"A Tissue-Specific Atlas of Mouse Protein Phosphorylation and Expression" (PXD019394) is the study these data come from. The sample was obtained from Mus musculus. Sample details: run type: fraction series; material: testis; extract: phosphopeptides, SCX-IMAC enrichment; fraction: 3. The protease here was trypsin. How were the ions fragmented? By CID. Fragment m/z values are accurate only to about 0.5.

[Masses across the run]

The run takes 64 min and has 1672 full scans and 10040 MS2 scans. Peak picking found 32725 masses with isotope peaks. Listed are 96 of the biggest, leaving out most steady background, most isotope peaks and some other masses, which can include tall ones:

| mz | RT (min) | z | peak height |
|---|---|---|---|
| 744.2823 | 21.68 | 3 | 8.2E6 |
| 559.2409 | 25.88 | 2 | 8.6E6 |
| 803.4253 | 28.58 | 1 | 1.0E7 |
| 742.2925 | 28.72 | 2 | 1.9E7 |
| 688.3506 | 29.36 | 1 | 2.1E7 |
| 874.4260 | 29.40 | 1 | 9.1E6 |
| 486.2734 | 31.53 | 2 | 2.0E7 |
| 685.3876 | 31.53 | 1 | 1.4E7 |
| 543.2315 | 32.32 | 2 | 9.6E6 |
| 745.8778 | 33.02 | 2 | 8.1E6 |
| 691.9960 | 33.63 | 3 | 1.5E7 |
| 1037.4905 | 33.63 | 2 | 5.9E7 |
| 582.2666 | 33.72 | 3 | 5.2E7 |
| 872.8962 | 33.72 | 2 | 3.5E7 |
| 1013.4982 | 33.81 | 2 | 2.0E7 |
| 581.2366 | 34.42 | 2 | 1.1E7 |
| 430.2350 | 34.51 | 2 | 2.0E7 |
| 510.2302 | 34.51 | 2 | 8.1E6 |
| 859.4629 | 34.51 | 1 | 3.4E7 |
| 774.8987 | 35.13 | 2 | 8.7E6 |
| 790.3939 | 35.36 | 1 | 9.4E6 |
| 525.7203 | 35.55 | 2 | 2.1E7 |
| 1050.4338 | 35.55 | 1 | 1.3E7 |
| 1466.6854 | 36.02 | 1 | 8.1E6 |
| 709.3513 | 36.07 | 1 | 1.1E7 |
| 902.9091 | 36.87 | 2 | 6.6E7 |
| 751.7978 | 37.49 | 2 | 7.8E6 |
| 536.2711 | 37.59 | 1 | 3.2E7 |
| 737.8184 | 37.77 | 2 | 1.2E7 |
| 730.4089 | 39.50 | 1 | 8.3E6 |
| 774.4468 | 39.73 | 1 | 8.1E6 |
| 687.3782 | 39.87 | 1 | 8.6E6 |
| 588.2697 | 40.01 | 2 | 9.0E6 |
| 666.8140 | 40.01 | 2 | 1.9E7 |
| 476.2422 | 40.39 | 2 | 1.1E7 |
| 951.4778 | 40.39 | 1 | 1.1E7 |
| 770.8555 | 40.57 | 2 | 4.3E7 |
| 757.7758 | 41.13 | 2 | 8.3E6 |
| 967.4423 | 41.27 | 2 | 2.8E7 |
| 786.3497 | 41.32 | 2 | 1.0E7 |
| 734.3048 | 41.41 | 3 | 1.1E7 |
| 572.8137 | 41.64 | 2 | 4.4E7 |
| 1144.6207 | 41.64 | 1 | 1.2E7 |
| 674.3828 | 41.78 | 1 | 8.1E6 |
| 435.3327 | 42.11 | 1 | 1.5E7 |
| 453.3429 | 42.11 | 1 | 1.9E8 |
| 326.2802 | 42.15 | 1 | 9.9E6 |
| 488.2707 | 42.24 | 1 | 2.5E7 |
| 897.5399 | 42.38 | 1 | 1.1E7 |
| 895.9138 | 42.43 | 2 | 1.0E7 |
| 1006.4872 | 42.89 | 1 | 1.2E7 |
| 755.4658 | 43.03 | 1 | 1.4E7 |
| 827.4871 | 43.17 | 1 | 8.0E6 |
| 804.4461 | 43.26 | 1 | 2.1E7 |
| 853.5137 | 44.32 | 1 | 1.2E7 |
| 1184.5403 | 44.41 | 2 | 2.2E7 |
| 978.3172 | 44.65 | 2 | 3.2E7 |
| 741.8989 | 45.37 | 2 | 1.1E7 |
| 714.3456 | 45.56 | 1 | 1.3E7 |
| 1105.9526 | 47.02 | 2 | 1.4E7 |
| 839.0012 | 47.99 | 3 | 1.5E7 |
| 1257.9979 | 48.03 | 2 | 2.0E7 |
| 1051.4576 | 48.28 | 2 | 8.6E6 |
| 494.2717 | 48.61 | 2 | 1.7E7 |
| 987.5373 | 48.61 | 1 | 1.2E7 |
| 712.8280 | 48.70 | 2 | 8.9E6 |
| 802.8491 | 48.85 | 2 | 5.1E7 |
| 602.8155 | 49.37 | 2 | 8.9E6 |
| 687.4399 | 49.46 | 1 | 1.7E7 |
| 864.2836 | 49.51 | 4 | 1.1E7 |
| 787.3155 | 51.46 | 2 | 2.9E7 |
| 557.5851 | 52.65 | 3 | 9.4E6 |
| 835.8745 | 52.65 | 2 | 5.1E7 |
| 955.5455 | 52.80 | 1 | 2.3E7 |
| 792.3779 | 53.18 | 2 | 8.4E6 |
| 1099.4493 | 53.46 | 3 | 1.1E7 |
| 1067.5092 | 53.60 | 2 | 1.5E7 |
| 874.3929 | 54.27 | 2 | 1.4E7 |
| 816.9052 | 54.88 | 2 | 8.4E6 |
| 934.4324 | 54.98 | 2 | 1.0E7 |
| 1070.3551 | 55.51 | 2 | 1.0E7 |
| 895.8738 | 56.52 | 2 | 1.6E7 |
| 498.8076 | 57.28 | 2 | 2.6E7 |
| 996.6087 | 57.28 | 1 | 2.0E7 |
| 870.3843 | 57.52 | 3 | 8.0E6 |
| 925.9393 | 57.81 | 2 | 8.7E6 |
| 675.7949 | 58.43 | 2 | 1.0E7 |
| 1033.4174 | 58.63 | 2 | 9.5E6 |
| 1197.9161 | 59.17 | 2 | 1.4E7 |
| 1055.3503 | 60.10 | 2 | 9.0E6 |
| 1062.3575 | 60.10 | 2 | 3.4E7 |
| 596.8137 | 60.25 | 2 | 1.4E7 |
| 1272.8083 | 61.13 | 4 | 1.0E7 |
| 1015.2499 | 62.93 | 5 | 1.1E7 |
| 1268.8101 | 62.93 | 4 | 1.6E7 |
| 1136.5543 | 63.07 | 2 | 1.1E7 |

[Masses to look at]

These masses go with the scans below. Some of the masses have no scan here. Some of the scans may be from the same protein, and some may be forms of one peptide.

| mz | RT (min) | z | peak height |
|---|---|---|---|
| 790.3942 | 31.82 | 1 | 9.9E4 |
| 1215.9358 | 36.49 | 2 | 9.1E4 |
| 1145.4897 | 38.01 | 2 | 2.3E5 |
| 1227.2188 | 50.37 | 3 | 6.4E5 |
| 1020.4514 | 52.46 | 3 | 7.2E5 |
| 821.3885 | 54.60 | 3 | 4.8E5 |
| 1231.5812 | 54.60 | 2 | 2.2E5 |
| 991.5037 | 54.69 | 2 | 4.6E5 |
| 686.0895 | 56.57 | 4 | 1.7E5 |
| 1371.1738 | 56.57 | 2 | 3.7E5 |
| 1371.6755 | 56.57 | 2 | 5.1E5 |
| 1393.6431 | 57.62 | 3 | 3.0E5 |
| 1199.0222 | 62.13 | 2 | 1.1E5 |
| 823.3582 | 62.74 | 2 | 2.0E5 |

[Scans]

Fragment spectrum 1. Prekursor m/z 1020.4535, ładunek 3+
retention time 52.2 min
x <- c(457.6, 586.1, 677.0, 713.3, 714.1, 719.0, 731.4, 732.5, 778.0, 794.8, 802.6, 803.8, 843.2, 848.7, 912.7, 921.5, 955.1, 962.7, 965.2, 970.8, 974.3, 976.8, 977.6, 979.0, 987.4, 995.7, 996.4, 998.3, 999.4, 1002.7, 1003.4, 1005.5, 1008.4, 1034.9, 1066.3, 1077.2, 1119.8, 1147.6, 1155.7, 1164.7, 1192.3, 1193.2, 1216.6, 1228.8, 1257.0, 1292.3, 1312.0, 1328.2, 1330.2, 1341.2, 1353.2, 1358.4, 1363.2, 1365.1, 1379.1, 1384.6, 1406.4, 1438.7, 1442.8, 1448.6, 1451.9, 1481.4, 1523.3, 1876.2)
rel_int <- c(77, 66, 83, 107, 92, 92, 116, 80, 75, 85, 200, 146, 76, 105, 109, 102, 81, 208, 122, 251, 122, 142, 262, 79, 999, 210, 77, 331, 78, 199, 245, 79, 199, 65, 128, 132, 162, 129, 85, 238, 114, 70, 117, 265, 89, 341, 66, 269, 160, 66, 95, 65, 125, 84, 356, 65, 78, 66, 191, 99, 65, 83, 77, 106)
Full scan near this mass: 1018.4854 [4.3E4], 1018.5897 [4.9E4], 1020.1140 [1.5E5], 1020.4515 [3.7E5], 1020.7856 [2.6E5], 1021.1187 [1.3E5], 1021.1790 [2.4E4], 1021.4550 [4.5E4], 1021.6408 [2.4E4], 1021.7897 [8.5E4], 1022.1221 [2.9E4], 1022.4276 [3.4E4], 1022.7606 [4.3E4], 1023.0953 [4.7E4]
First choice: SQS(ph)PSAQATAAMAAVASSC(cam)GEAAAAGAQAAGTR via the M+1 peak
P(correct): 0.25
Next best: S(ph)QSPSAQATAAMAAVASSC(cam)GEAAAAGAQAAGTR via the M+1 peak [0.15]; SQSPS(ph)AQATAAMAAVASSC(cam)GEAAAAGAQAAGTR via the M+1 peak [0.10]; SQSPSAQAT(ph)AAMAAVASSC(cam)GEAAAAGAQAAGTR via the M+1 peak [0.05]
The site of the modification is ambiguous.
Fragment assignments for the first candidate:
ion	m/z
y8	731.4
y9	802.6
y16	1448.6
b25^2	1164.7
b27^2	1228.8
b28^2	1292.3
b29^2	1328.2
b32^2	1442.8
b25-H2O^2	1155.7
b16-H3PO4^2 or y8-H2O	713.3
parent-H3PO4^3	987.4

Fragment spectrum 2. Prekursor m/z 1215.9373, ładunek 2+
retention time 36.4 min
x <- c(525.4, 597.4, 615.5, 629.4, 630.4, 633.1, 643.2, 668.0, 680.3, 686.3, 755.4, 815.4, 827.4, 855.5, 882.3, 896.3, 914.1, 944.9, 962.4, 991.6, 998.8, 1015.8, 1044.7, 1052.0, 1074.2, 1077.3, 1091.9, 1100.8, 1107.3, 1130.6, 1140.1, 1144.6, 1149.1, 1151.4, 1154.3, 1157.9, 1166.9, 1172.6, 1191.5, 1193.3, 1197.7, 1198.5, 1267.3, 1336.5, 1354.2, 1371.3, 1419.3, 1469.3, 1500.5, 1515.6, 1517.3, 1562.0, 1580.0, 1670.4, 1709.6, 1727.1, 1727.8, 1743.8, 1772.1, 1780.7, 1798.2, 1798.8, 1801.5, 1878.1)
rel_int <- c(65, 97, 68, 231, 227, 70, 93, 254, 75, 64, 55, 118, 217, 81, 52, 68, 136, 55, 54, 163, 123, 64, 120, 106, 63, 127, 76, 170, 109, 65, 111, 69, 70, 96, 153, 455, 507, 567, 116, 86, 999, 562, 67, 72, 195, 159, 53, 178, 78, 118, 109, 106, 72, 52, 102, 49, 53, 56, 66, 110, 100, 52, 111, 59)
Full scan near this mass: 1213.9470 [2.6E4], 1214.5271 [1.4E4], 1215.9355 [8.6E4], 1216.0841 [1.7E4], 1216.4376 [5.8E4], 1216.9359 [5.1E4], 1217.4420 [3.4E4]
First choice: ETWDTAEEDSGT(ph)DSEYDESGK
P(correct): 0.35
Next best: ETWDTAEEDS(ph)GTDSEYDESGK [0.35]; ETWDTAEEDSGTDS(ph)EYDESGK [0.20]
The site of the modification is ambiguous.
Fragment assignments for the first candidate:
ion	m/z
y7	827.4
y8	914.1
y11	1267.3
y12	1354.2
y13	1469.3
y19^2	1100.8
y20^2	1151.4
b5	633.1
b8	962.4
b9	1077.3
b13	1517.3
y6-H2O	680.3
y8-H2O	896.3
y13-H3PO4	1371.3
y14-H3PO4	1500.5
y15-H2O	1709.6
y17-H3PO4	1801.5
y18-H2O^2	998.8
y19-H3PO4^2	1052.0
y19-H2O^2	1091.9
b13-H3PO4	1419.3
y15-H3PO4^2 or b7-H2O	815.4
a11 or y10-NH3	1193.3
parent-H3PO4^2	1166.9

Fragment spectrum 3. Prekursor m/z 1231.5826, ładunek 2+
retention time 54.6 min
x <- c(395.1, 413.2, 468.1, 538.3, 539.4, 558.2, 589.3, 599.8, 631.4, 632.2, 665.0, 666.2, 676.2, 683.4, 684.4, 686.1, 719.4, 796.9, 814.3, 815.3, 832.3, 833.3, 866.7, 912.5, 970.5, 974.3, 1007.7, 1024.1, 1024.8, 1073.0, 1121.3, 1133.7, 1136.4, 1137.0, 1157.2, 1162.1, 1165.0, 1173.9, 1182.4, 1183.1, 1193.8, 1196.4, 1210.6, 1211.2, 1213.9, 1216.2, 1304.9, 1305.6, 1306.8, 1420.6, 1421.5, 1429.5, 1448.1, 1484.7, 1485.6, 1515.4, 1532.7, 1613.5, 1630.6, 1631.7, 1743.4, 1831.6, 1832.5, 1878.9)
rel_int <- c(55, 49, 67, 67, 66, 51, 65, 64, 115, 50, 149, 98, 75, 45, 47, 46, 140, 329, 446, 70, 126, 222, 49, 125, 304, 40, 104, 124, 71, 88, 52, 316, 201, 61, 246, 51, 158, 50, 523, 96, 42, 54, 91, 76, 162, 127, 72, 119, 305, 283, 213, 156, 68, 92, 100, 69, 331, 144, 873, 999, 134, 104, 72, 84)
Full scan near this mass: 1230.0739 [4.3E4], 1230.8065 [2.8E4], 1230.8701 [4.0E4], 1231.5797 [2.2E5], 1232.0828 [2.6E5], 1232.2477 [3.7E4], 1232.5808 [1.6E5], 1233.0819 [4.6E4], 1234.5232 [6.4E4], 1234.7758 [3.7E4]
First choice: AAEQMSTLPIDAPS(ph)PLENLEQK
P(correct): 0.90
Fragment assignments:
ion	m/z
y5	631.4
y8	970.5
y11	1305.6
y12	1420.6
y14	1630.6
b7	719.4
b8	832.3
b11	1157.2
b17	1831.6
y10-H3PO4	1136.4
y14-H3PO4	1532.7
y14-NH3	1613.5
b8-H2O	814.3
b9-NH3	912.5
b12-H2O	1210.6
parent-H3PO4^2	1182.4
y12 iso1	1421.5
y14 iso1	1631.7
b17 iso1	1832.5

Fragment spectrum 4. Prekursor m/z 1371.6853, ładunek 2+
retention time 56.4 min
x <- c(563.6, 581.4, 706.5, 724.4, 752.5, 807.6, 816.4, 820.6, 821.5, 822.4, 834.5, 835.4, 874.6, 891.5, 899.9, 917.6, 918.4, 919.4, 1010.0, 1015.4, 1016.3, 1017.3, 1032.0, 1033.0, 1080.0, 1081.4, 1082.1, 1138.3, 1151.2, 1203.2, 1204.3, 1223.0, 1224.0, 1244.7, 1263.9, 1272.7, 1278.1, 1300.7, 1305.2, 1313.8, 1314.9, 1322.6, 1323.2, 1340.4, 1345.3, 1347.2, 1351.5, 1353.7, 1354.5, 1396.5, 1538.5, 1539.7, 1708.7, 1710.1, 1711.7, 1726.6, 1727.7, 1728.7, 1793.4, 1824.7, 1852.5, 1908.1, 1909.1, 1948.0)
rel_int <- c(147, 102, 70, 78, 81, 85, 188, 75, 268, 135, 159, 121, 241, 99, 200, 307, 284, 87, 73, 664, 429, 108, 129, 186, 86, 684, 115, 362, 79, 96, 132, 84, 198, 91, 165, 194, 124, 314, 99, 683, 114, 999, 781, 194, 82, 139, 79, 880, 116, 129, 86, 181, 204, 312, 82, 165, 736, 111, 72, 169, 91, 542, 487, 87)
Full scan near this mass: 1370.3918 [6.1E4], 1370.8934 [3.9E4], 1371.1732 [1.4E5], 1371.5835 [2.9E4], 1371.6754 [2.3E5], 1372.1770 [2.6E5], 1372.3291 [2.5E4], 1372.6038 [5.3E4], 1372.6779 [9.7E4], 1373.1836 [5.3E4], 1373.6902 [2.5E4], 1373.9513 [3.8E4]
First choice: TPGVLLPGVGGPSAFGMTSPPPPTS(ph)PSR via the M+1 peak
P(correct): 0.70
Next best: TPGVLLPGVGGPSAFGMTSPPPPTSPS(ph)R via the M+1 peak [0.10]; TPGVLLPGVGGPSAFGMTSPPPPT(ph)SPSR via the M+1 peak [0.10]
The site of the modification is ambiguous.
Fragment assignments for the first candidate:
ion	m/z
y6	724.4
y7	821.5
y9	1015.4
y14	1538.5
y19	1908.1
y22^2	1081.4
b6	581.4
b9	834.5
b10	891.5
y6-H2O	706.5
y8-H3PO4	820.6
y9-H3PO4	917.6
b9-H2O	816.4
parent-H3PO4^2	1322.6
y7 iso1	822.4
y9 iso1	1016.3
y19 iso1	1909.1

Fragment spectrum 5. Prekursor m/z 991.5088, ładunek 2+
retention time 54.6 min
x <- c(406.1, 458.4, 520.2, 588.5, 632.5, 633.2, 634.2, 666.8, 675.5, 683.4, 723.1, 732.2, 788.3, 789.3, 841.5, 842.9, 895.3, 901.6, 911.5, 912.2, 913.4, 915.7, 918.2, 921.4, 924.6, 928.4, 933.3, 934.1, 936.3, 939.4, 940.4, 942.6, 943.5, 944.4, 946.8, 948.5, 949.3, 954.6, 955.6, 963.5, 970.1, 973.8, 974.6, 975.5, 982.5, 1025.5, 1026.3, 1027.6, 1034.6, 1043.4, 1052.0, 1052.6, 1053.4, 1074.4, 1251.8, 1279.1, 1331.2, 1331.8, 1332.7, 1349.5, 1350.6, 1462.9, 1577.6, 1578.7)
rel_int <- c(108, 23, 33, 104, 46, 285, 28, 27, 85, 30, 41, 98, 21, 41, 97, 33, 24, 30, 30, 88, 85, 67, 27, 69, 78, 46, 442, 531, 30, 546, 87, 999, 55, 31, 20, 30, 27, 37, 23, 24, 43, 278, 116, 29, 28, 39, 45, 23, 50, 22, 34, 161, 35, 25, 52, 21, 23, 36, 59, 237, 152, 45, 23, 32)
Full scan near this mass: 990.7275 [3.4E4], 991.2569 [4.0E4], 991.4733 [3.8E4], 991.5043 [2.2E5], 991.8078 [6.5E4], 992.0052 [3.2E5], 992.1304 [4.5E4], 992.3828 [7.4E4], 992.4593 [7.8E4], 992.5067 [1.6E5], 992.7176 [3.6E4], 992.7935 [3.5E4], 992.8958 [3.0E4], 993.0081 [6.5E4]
First choice: (ac)-SYINLPTVLPSS(ph)PSKTR
P(correct): 0.70
Next best: (ac)-SYINLPTVLPS(ph)SPSKTR [0.25]
The site of the modification is ambiguous.
Fragment assignments for the first candidate:
ion	m/z
y5	588.5
y8	939.4
y9	1052.6
y12	1349.5
y12^2	675.5
y13^2	732.2
b3	406.1
b4	520.2
b5	633.2
b9	1043.4
b14	1578.7
y8-H3PO4	841.5
y8-H2O	921.4
y9-H3PO4	954.6
y9-H2O	1034.6
y12-H3PO4	1251.8
y12-NH3	1332.7
b9-H2O	1025.5
parent-H3PO4^2	942.6
parent-H2O^2	982.5
b5 iso1	634.2
y8 iso1	940.4
y9-H3PO4 iso1	955.6
y12 iso1	1350.6

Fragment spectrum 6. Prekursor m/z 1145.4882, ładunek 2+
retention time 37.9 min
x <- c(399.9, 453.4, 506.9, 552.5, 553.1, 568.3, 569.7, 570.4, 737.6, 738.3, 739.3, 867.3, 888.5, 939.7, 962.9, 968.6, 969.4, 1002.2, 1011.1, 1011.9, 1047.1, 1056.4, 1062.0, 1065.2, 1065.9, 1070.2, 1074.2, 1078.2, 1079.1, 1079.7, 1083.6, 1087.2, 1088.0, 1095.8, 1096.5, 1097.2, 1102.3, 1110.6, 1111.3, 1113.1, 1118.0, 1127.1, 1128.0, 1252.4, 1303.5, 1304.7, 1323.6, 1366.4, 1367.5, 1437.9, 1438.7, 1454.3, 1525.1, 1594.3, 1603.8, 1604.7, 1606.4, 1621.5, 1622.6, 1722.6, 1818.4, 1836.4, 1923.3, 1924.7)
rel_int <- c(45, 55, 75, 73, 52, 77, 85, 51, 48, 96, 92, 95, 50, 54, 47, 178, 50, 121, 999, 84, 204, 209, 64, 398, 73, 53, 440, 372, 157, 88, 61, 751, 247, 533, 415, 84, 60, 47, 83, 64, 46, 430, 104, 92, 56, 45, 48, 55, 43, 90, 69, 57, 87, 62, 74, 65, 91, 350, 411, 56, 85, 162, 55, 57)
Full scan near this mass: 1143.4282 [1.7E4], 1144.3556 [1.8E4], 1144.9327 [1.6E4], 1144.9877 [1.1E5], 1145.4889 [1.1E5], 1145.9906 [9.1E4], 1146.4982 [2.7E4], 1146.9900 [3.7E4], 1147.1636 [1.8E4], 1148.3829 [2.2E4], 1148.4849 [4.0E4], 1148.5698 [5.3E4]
First choice: S(ph)TPSSQPSANGVQTEGLDYDR via the M+1 peak
P(correct): 0.70
Next best: ST(ph)PSSQPSANGVQTEGLDYDR via the M+1 peak [0.15]; S(ph)TPSSQPSAN(deam)GVQTEGLDYDR [0.05]
Fragment assignments for the first candidate:
ion	m/z
y4	568.3
y6	738.3
y7	867.3
y8	968.6
y11	1252.4
y13	1437.9
y15	1621.5
y19^2	1011.1
y15-H2O	1603.8
b6-H3PO4	570.4
b13-H2O	1303.5
b18 or y17	1836.4
parent-H3PO4^2	1095.8
y15 iso1	1622.6

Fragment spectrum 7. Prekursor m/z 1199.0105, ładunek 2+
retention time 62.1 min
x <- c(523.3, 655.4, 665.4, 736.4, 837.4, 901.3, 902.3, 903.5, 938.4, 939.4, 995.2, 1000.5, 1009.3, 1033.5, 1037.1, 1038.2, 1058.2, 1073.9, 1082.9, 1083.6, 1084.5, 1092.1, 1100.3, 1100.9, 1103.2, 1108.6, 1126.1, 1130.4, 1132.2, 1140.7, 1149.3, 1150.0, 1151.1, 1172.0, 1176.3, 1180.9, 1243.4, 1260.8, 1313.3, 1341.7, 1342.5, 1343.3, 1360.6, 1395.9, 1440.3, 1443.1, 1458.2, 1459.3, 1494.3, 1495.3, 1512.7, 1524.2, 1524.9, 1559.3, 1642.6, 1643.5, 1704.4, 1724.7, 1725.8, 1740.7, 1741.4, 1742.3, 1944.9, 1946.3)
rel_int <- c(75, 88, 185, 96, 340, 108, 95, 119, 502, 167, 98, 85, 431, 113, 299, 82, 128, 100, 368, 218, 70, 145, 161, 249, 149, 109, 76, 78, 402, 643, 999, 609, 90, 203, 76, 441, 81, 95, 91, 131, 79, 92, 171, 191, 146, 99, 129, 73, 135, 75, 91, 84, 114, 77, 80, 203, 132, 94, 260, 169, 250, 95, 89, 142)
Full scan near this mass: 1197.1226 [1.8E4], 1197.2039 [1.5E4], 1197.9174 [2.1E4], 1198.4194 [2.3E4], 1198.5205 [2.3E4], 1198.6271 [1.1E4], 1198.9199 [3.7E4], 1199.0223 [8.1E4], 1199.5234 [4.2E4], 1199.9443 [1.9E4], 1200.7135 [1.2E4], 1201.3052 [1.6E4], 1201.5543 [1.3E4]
First choice: S(ph)GSAASMAEEEASAVTTAAAQFTK via the M+1 peak
P(correct): 0.50
Next best: SGSAAS(ph)MAEEEASAVTTAAAQFTK via the M+1 peak [0.25]; SGS(ph)AASMAEEEASAVTTAAAQFTK via the M+1 peak [0.10]
The site of the modification is ambiguous.
Fragment assignments for the first candidate:
ion	m/z
y4	523.3
y6	665.4
y7	736.4
y8	837.4
y9	938.4
y11	1108.6
y15	1524.9
y17	1724.7
b11	1130.4
b15	1458.2
b16	1559.3
b12-H3PO4	1103.2
b15-H3PO4	1360.6
b15-H2O	1440.3
b17-H2O	1642.6
parent-H3PO4^2	1149.3
y9 iso1	939.4
b15 iso1	1459.3

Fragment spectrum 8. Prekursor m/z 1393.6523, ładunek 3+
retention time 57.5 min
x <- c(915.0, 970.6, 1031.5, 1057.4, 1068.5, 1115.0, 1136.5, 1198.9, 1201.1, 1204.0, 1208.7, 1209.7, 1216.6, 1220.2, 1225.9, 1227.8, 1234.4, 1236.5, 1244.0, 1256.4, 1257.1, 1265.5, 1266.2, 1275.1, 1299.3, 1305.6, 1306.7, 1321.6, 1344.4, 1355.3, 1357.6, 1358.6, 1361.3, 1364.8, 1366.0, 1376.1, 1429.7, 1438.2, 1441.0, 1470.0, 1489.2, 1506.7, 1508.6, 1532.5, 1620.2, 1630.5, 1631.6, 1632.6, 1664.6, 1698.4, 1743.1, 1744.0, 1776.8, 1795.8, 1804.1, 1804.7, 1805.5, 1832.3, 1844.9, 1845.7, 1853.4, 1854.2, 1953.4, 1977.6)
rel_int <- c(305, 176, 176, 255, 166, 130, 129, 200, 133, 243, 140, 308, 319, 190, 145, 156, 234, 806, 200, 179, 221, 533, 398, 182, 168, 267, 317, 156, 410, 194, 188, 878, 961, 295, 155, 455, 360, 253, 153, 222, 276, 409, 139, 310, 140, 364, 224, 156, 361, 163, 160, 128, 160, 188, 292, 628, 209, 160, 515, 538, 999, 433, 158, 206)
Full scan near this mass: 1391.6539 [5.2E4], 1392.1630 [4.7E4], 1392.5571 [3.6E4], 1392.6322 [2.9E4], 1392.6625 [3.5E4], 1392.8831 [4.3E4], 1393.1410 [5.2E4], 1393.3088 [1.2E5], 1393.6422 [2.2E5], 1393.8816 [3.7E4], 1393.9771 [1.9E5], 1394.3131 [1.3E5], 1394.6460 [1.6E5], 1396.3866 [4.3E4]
First choice: GQSTVPPC(cam)TAS(ph)PEPVKAAEQMSTLPIDAPS(ph)PLENLEQK via the M+1 peak
P(correct): 0.65
Next best: GQSTVPPC(cam)T(ph)ASPEPVKAAEQMSTLPIDAPS(ph)PLENLEQK via the M+1 peak [0.25]
The site of the modification is ambiguous.
Fragment assignments for the first candidate:
ion	m/z
y8	970.6
y10	1234.4
y11	1305.6
y14	1630.5
y16	1844.9
y27^2	1506.7
y32^2	1804.7
y33^2	1853.4
y35^2	1953.4
y10-H3PO4	1136.5
b11-H3PO4	1068.5
b21-H2O^2	1115.0
b24-H3PO4^2	1225.9
b24-H2O^2	1265.5
y14 iso1	1631.6

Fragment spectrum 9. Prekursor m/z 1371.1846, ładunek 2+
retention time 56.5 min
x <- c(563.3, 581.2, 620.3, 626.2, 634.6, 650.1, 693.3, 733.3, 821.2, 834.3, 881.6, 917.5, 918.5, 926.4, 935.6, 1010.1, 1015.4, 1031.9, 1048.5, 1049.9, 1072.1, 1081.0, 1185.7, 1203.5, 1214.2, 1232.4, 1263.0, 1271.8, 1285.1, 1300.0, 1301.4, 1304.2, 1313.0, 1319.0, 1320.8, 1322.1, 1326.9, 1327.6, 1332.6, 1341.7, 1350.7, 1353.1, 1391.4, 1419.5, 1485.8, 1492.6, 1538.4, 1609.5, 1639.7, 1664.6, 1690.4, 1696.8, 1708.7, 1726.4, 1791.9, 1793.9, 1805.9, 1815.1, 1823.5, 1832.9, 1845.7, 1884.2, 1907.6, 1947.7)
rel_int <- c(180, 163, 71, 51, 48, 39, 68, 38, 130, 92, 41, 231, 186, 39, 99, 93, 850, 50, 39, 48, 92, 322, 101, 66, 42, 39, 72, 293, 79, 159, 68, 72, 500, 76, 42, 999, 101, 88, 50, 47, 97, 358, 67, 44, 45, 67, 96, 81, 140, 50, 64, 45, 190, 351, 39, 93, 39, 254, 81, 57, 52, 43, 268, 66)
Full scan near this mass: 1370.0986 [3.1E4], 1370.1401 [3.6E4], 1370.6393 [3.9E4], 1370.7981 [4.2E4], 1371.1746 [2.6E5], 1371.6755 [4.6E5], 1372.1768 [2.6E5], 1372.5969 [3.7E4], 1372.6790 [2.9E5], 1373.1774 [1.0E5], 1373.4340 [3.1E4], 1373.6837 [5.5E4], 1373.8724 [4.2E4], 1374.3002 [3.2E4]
First choice: TPGVLLPGVGGPSAFGMTSPPPPTS(ph)PSR
P(correct): 0.75
Next best: TPGVLLPGVGGPSAFGMTSPPPPTSPS(ph)R [0.15]; TPGVLLPGVGGPSAFGMTSPPPPT(ph)SPSR [0.10]
The site of the modification is ambiguous.
Fragment assignments for the first candidate:
ion	m/z
y7	821.2
y9	1015.4
y13	1391.4
y14	1538.4
y15	1609.5
y16	1696.8
y17	1793.9
y19	1907.6
y22^2	1081.0
y27^2	1320.8
b6	581.2
b9	834.3
b15	1350.7
b18	1639.7
y6-H3PO4	626.2
y9-H3PO4	917.5
y18-H2O	1832.9
y22-H3PO4^2	1031.9
y22-H2O^2	1072.1
b6-H2O	563.3
b14-H2O	1185.7
b15-H2O	1332.6
b19-H2O	1708.7
b20-H2O	1805.9
y27-H3PO4^2 or y26^2	1271.8
parent-H3PO4^2	1322.1

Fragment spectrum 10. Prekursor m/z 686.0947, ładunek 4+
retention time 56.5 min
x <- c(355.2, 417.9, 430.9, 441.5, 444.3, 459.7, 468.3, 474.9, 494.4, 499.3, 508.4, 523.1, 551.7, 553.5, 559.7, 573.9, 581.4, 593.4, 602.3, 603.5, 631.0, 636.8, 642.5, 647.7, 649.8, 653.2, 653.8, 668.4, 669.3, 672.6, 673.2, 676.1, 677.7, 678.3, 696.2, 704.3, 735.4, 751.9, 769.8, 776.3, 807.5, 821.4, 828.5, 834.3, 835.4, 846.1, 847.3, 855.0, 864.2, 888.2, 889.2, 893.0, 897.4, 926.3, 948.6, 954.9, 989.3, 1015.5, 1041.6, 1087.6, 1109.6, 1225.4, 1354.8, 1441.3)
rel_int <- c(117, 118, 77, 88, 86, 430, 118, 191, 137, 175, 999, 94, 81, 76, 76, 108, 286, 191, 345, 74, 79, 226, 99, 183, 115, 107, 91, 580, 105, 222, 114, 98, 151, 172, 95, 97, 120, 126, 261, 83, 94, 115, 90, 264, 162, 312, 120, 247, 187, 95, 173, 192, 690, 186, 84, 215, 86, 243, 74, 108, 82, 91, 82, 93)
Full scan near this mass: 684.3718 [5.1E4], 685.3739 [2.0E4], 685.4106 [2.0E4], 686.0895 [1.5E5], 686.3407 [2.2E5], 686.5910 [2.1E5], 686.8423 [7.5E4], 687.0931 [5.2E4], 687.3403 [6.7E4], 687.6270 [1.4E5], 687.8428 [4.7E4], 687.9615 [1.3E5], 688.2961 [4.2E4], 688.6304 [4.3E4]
First choice: TPGVLLPGVGGPSAFGMTSPPPPTS(ph)PSR
P(correct): 0.75
Next best: TPGVLLPGVGGPSAFGMTSPPPPTSPS(ph)R [0.15]; TPGVLLPGVGGPSAFGMTSPPPPT(ph)SPSR [0.10]
The site of the modification is ambiguous.
Fragment assignments for the first candidate:
ion	m/z
y7	821.4
y9	1015.5
y9^2	508.4
y10^2	551.7
y17^2	897.4
y18^2	926.3
b4	355.2
b5	468.3
b6	581.4
b7	678.3
b8	735.4
b9	834.3
b11	948.6
b14^2	602.3
b15^2	676.1
b16^2	704.3
b19^2	864.2
b19-H2O^2	855.0
y8^2 or y9-H3PO4^2	459.7
y14^2 or b17^2	769.8
y19^2 or y20-H3PO4^2	954.9
b9 iso1	835.4

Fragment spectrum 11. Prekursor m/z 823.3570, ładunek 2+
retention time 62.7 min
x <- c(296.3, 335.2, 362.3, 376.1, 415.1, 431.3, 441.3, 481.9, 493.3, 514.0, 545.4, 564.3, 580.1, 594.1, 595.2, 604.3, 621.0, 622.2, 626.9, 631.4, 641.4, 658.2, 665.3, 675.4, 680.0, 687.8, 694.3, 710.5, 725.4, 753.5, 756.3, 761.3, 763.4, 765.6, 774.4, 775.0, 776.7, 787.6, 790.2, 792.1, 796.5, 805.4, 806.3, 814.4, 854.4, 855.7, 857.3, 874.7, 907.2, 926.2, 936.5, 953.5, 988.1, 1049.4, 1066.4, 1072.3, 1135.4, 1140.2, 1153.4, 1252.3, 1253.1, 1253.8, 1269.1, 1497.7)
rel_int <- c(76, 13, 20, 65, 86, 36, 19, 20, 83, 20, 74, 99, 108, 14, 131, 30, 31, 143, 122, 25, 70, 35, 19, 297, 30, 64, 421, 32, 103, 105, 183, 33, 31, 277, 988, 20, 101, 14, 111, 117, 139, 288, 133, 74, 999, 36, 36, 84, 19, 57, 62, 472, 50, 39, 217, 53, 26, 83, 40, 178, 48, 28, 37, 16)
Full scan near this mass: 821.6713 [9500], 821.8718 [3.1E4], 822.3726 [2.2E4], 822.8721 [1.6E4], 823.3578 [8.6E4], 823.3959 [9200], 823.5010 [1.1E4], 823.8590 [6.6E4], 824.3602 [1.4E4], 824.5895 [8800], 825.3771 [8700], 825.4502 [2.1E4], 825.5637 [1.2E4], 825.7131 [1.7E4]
First choice: T(ph)PDWLVTMENGFR
P(correct): 0.99
Fragment assignments:
ion	m/z
y4	493.3
y5	622.2
y6	753.5
y7	854.4
y8	953.5
y9	1066.4
y10	1252.3
y10^2	626.9
b4	580.1
b6	792.1
b9	1153.4
y5-H2O	604.3
y9-NH3	1049.4
b3-H3PO4	296.3
b3-H2O	376.1
b4-H3PO4	481.9
b5-H3PO4	595.2
b6-H3PO4	694.3
b8-H3PO4	926.2
b9-H2O	1135.4
y11-H2O^2 or b5-H2O	675.4
parent-H3PO4^2	774.4
parent-H2O^2	814.4

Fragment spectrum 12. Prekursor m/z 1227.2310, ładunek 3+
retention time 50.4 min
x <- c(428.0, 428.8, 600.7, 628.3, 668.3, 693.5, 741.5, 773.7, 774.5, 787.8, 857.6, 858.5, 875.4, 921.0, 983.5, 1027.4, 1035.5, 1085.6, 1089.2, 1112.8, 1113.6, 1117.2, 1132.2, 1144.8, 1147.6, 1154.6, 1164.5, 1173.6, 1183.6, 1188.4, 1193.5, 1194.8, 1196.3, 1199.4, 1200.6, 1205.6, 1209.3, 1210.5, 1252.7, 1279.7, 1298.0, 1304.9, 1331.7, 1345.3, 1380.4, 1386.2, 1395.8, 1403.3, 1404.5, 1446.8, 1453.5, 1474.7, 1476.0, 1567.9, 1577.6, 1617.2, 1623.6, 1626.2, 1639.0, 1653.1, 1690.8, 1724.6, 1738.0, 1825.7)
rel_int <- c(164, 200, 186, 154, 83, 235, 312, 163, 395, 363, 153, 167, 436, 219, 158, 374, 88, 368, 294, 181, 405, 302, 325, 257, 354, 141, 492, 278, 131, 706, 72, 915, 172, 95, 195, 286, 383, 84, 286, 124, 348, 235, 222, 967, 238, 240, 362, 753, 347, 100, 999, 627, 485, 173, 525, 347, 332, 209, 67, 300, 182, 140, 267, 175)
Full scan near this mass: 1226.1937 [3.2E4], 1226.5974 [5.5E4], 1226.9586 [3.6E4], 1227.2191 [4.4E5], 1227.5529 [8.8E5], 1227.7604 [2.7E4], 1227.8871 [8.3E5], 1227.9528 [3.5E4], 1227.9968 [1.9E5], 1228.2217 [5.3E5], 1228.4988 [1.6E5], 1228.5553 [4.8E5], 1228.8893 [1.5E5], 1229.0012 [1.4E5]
First choice: VAEFNNVTPLS(ph)EEEVTS(ph)VKDMSPSAETEAPLAK
P(correct): 0.45
Next best: VAEFNNVTPLSEEEVT(ph)S(ph)VKDMSPSAETEAPLAK [0.35]; VAEFNNVTPLS(ph)EEEVT(ph)SVKDMSPSAETEAPLAK [0.10]
The site of the modification is ambiguous.
Fragment assignments for the first candidate:
ion	m/z
y6	628.3
y8	858.5
y11	1113.6
y12	1200.6
y12^2	600.7
y13	1331.7
y14	1446.8
y15^2	787.8
y23^2	1298.0
y25^2	1403.3
y26^2	1453.5
y29^2	1617.2
y30^2	1690.8
b7	774.5
b8	875.4
b11	1252.7
b26^2	1476.0
y12-NH3	1183.6
y22-H2O^2	1205.6
b11-H3PO4	1154.6
b29-H3PO4^2	1577.6
b30-H3PO4^2	1626.2
b10 or y20^2	1085.6
parent-H3PO4^3	1194.8

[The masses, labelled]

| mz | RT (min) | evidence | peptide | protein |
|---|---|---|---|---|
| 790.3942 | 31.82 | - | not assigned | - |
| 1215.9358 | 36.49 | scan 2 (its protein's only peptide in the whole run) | ETWDTAEEDSGT(ph)DSEYDESGK (site uncertain) | Usp47 (rests on one peptide) |
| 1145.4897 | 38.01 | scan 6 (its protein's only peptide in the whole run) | S(ph)TPSSQPSANGVQTEGLDYDR via the M+1 peak (modification uncertain) | Enah (rests on one peptide) |
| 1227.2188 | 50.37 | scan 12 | VAEFNNVTPLS(ph)EEEVTS(ph)VKDMSPSAETEAPLAK (site uncertain) | Map4 |
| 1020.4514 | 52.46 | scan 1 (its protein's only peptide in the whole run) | SQS(ph)PSAQATAAMAAVASSC(cam)GEAAAAGAQAAGTR via the M+1 peak (only a guess) | Sox30, if the peptide is right (rests on one peptide) |
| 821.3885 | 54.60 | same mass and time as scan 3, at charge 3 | AAEQMSTLPIDAPS(ph)PLENLEQK | Map4 |
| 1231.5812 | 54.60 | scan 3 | AAEQMSTLPIDAPS(ph)PLENLEQK | Map4 |
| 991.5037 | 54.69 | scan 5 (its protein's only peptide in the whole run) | (ac)-SYINLPTVLPSS(ph)PSKTR (site uncertain) | Tk1 (rests on one peptide) |
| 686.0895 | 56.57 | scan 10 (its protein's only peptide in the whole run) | TPGVLLPGVGGPSAFGMTSPPPPTS(ph)PSR (site uncertain) | Ep400 (rests on one peptide) |
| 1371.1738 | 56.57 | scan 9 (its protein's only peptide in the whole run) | TPGVLLPGVGGPSAFGMTSPPPPTS(ph)PSR (site uncertain) | Ep400 (rests on one peptide) |
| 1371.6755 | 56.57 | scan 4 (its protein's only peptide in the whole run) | TPGVLLPGVGGPSAFGMTSPPPPTS(ph)PSR via the M+1 peak (site uncertain) | Ep400 (rests on one peptide) |
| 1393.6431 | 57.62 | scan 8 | GQSTVPPC(cam)TAS(ph)PEPVKAAEQMSTLPIDAPS(ph)PLENLEQK via the M+1 peak (site uncertain) | Map4 |
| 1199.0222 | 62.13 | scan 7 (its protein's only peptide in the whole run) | S(ph)GSAASMAEEEASAVTTAAAQFTK via the M+1 peak (site uncertain) | Chd8 (rests on one peptide) |
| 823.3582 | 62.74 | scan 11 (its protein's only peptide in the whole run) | T(ph)PDWLVTMENGFR | Fam170a (rests on one peptide) |

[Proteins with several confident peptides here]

- Scans 3, 8 and 12: 3 peptides of Microtubule-associated protein 4 (Map4, P27546). These scans cover residues 496-528 and 588-625 of its 1125 residues.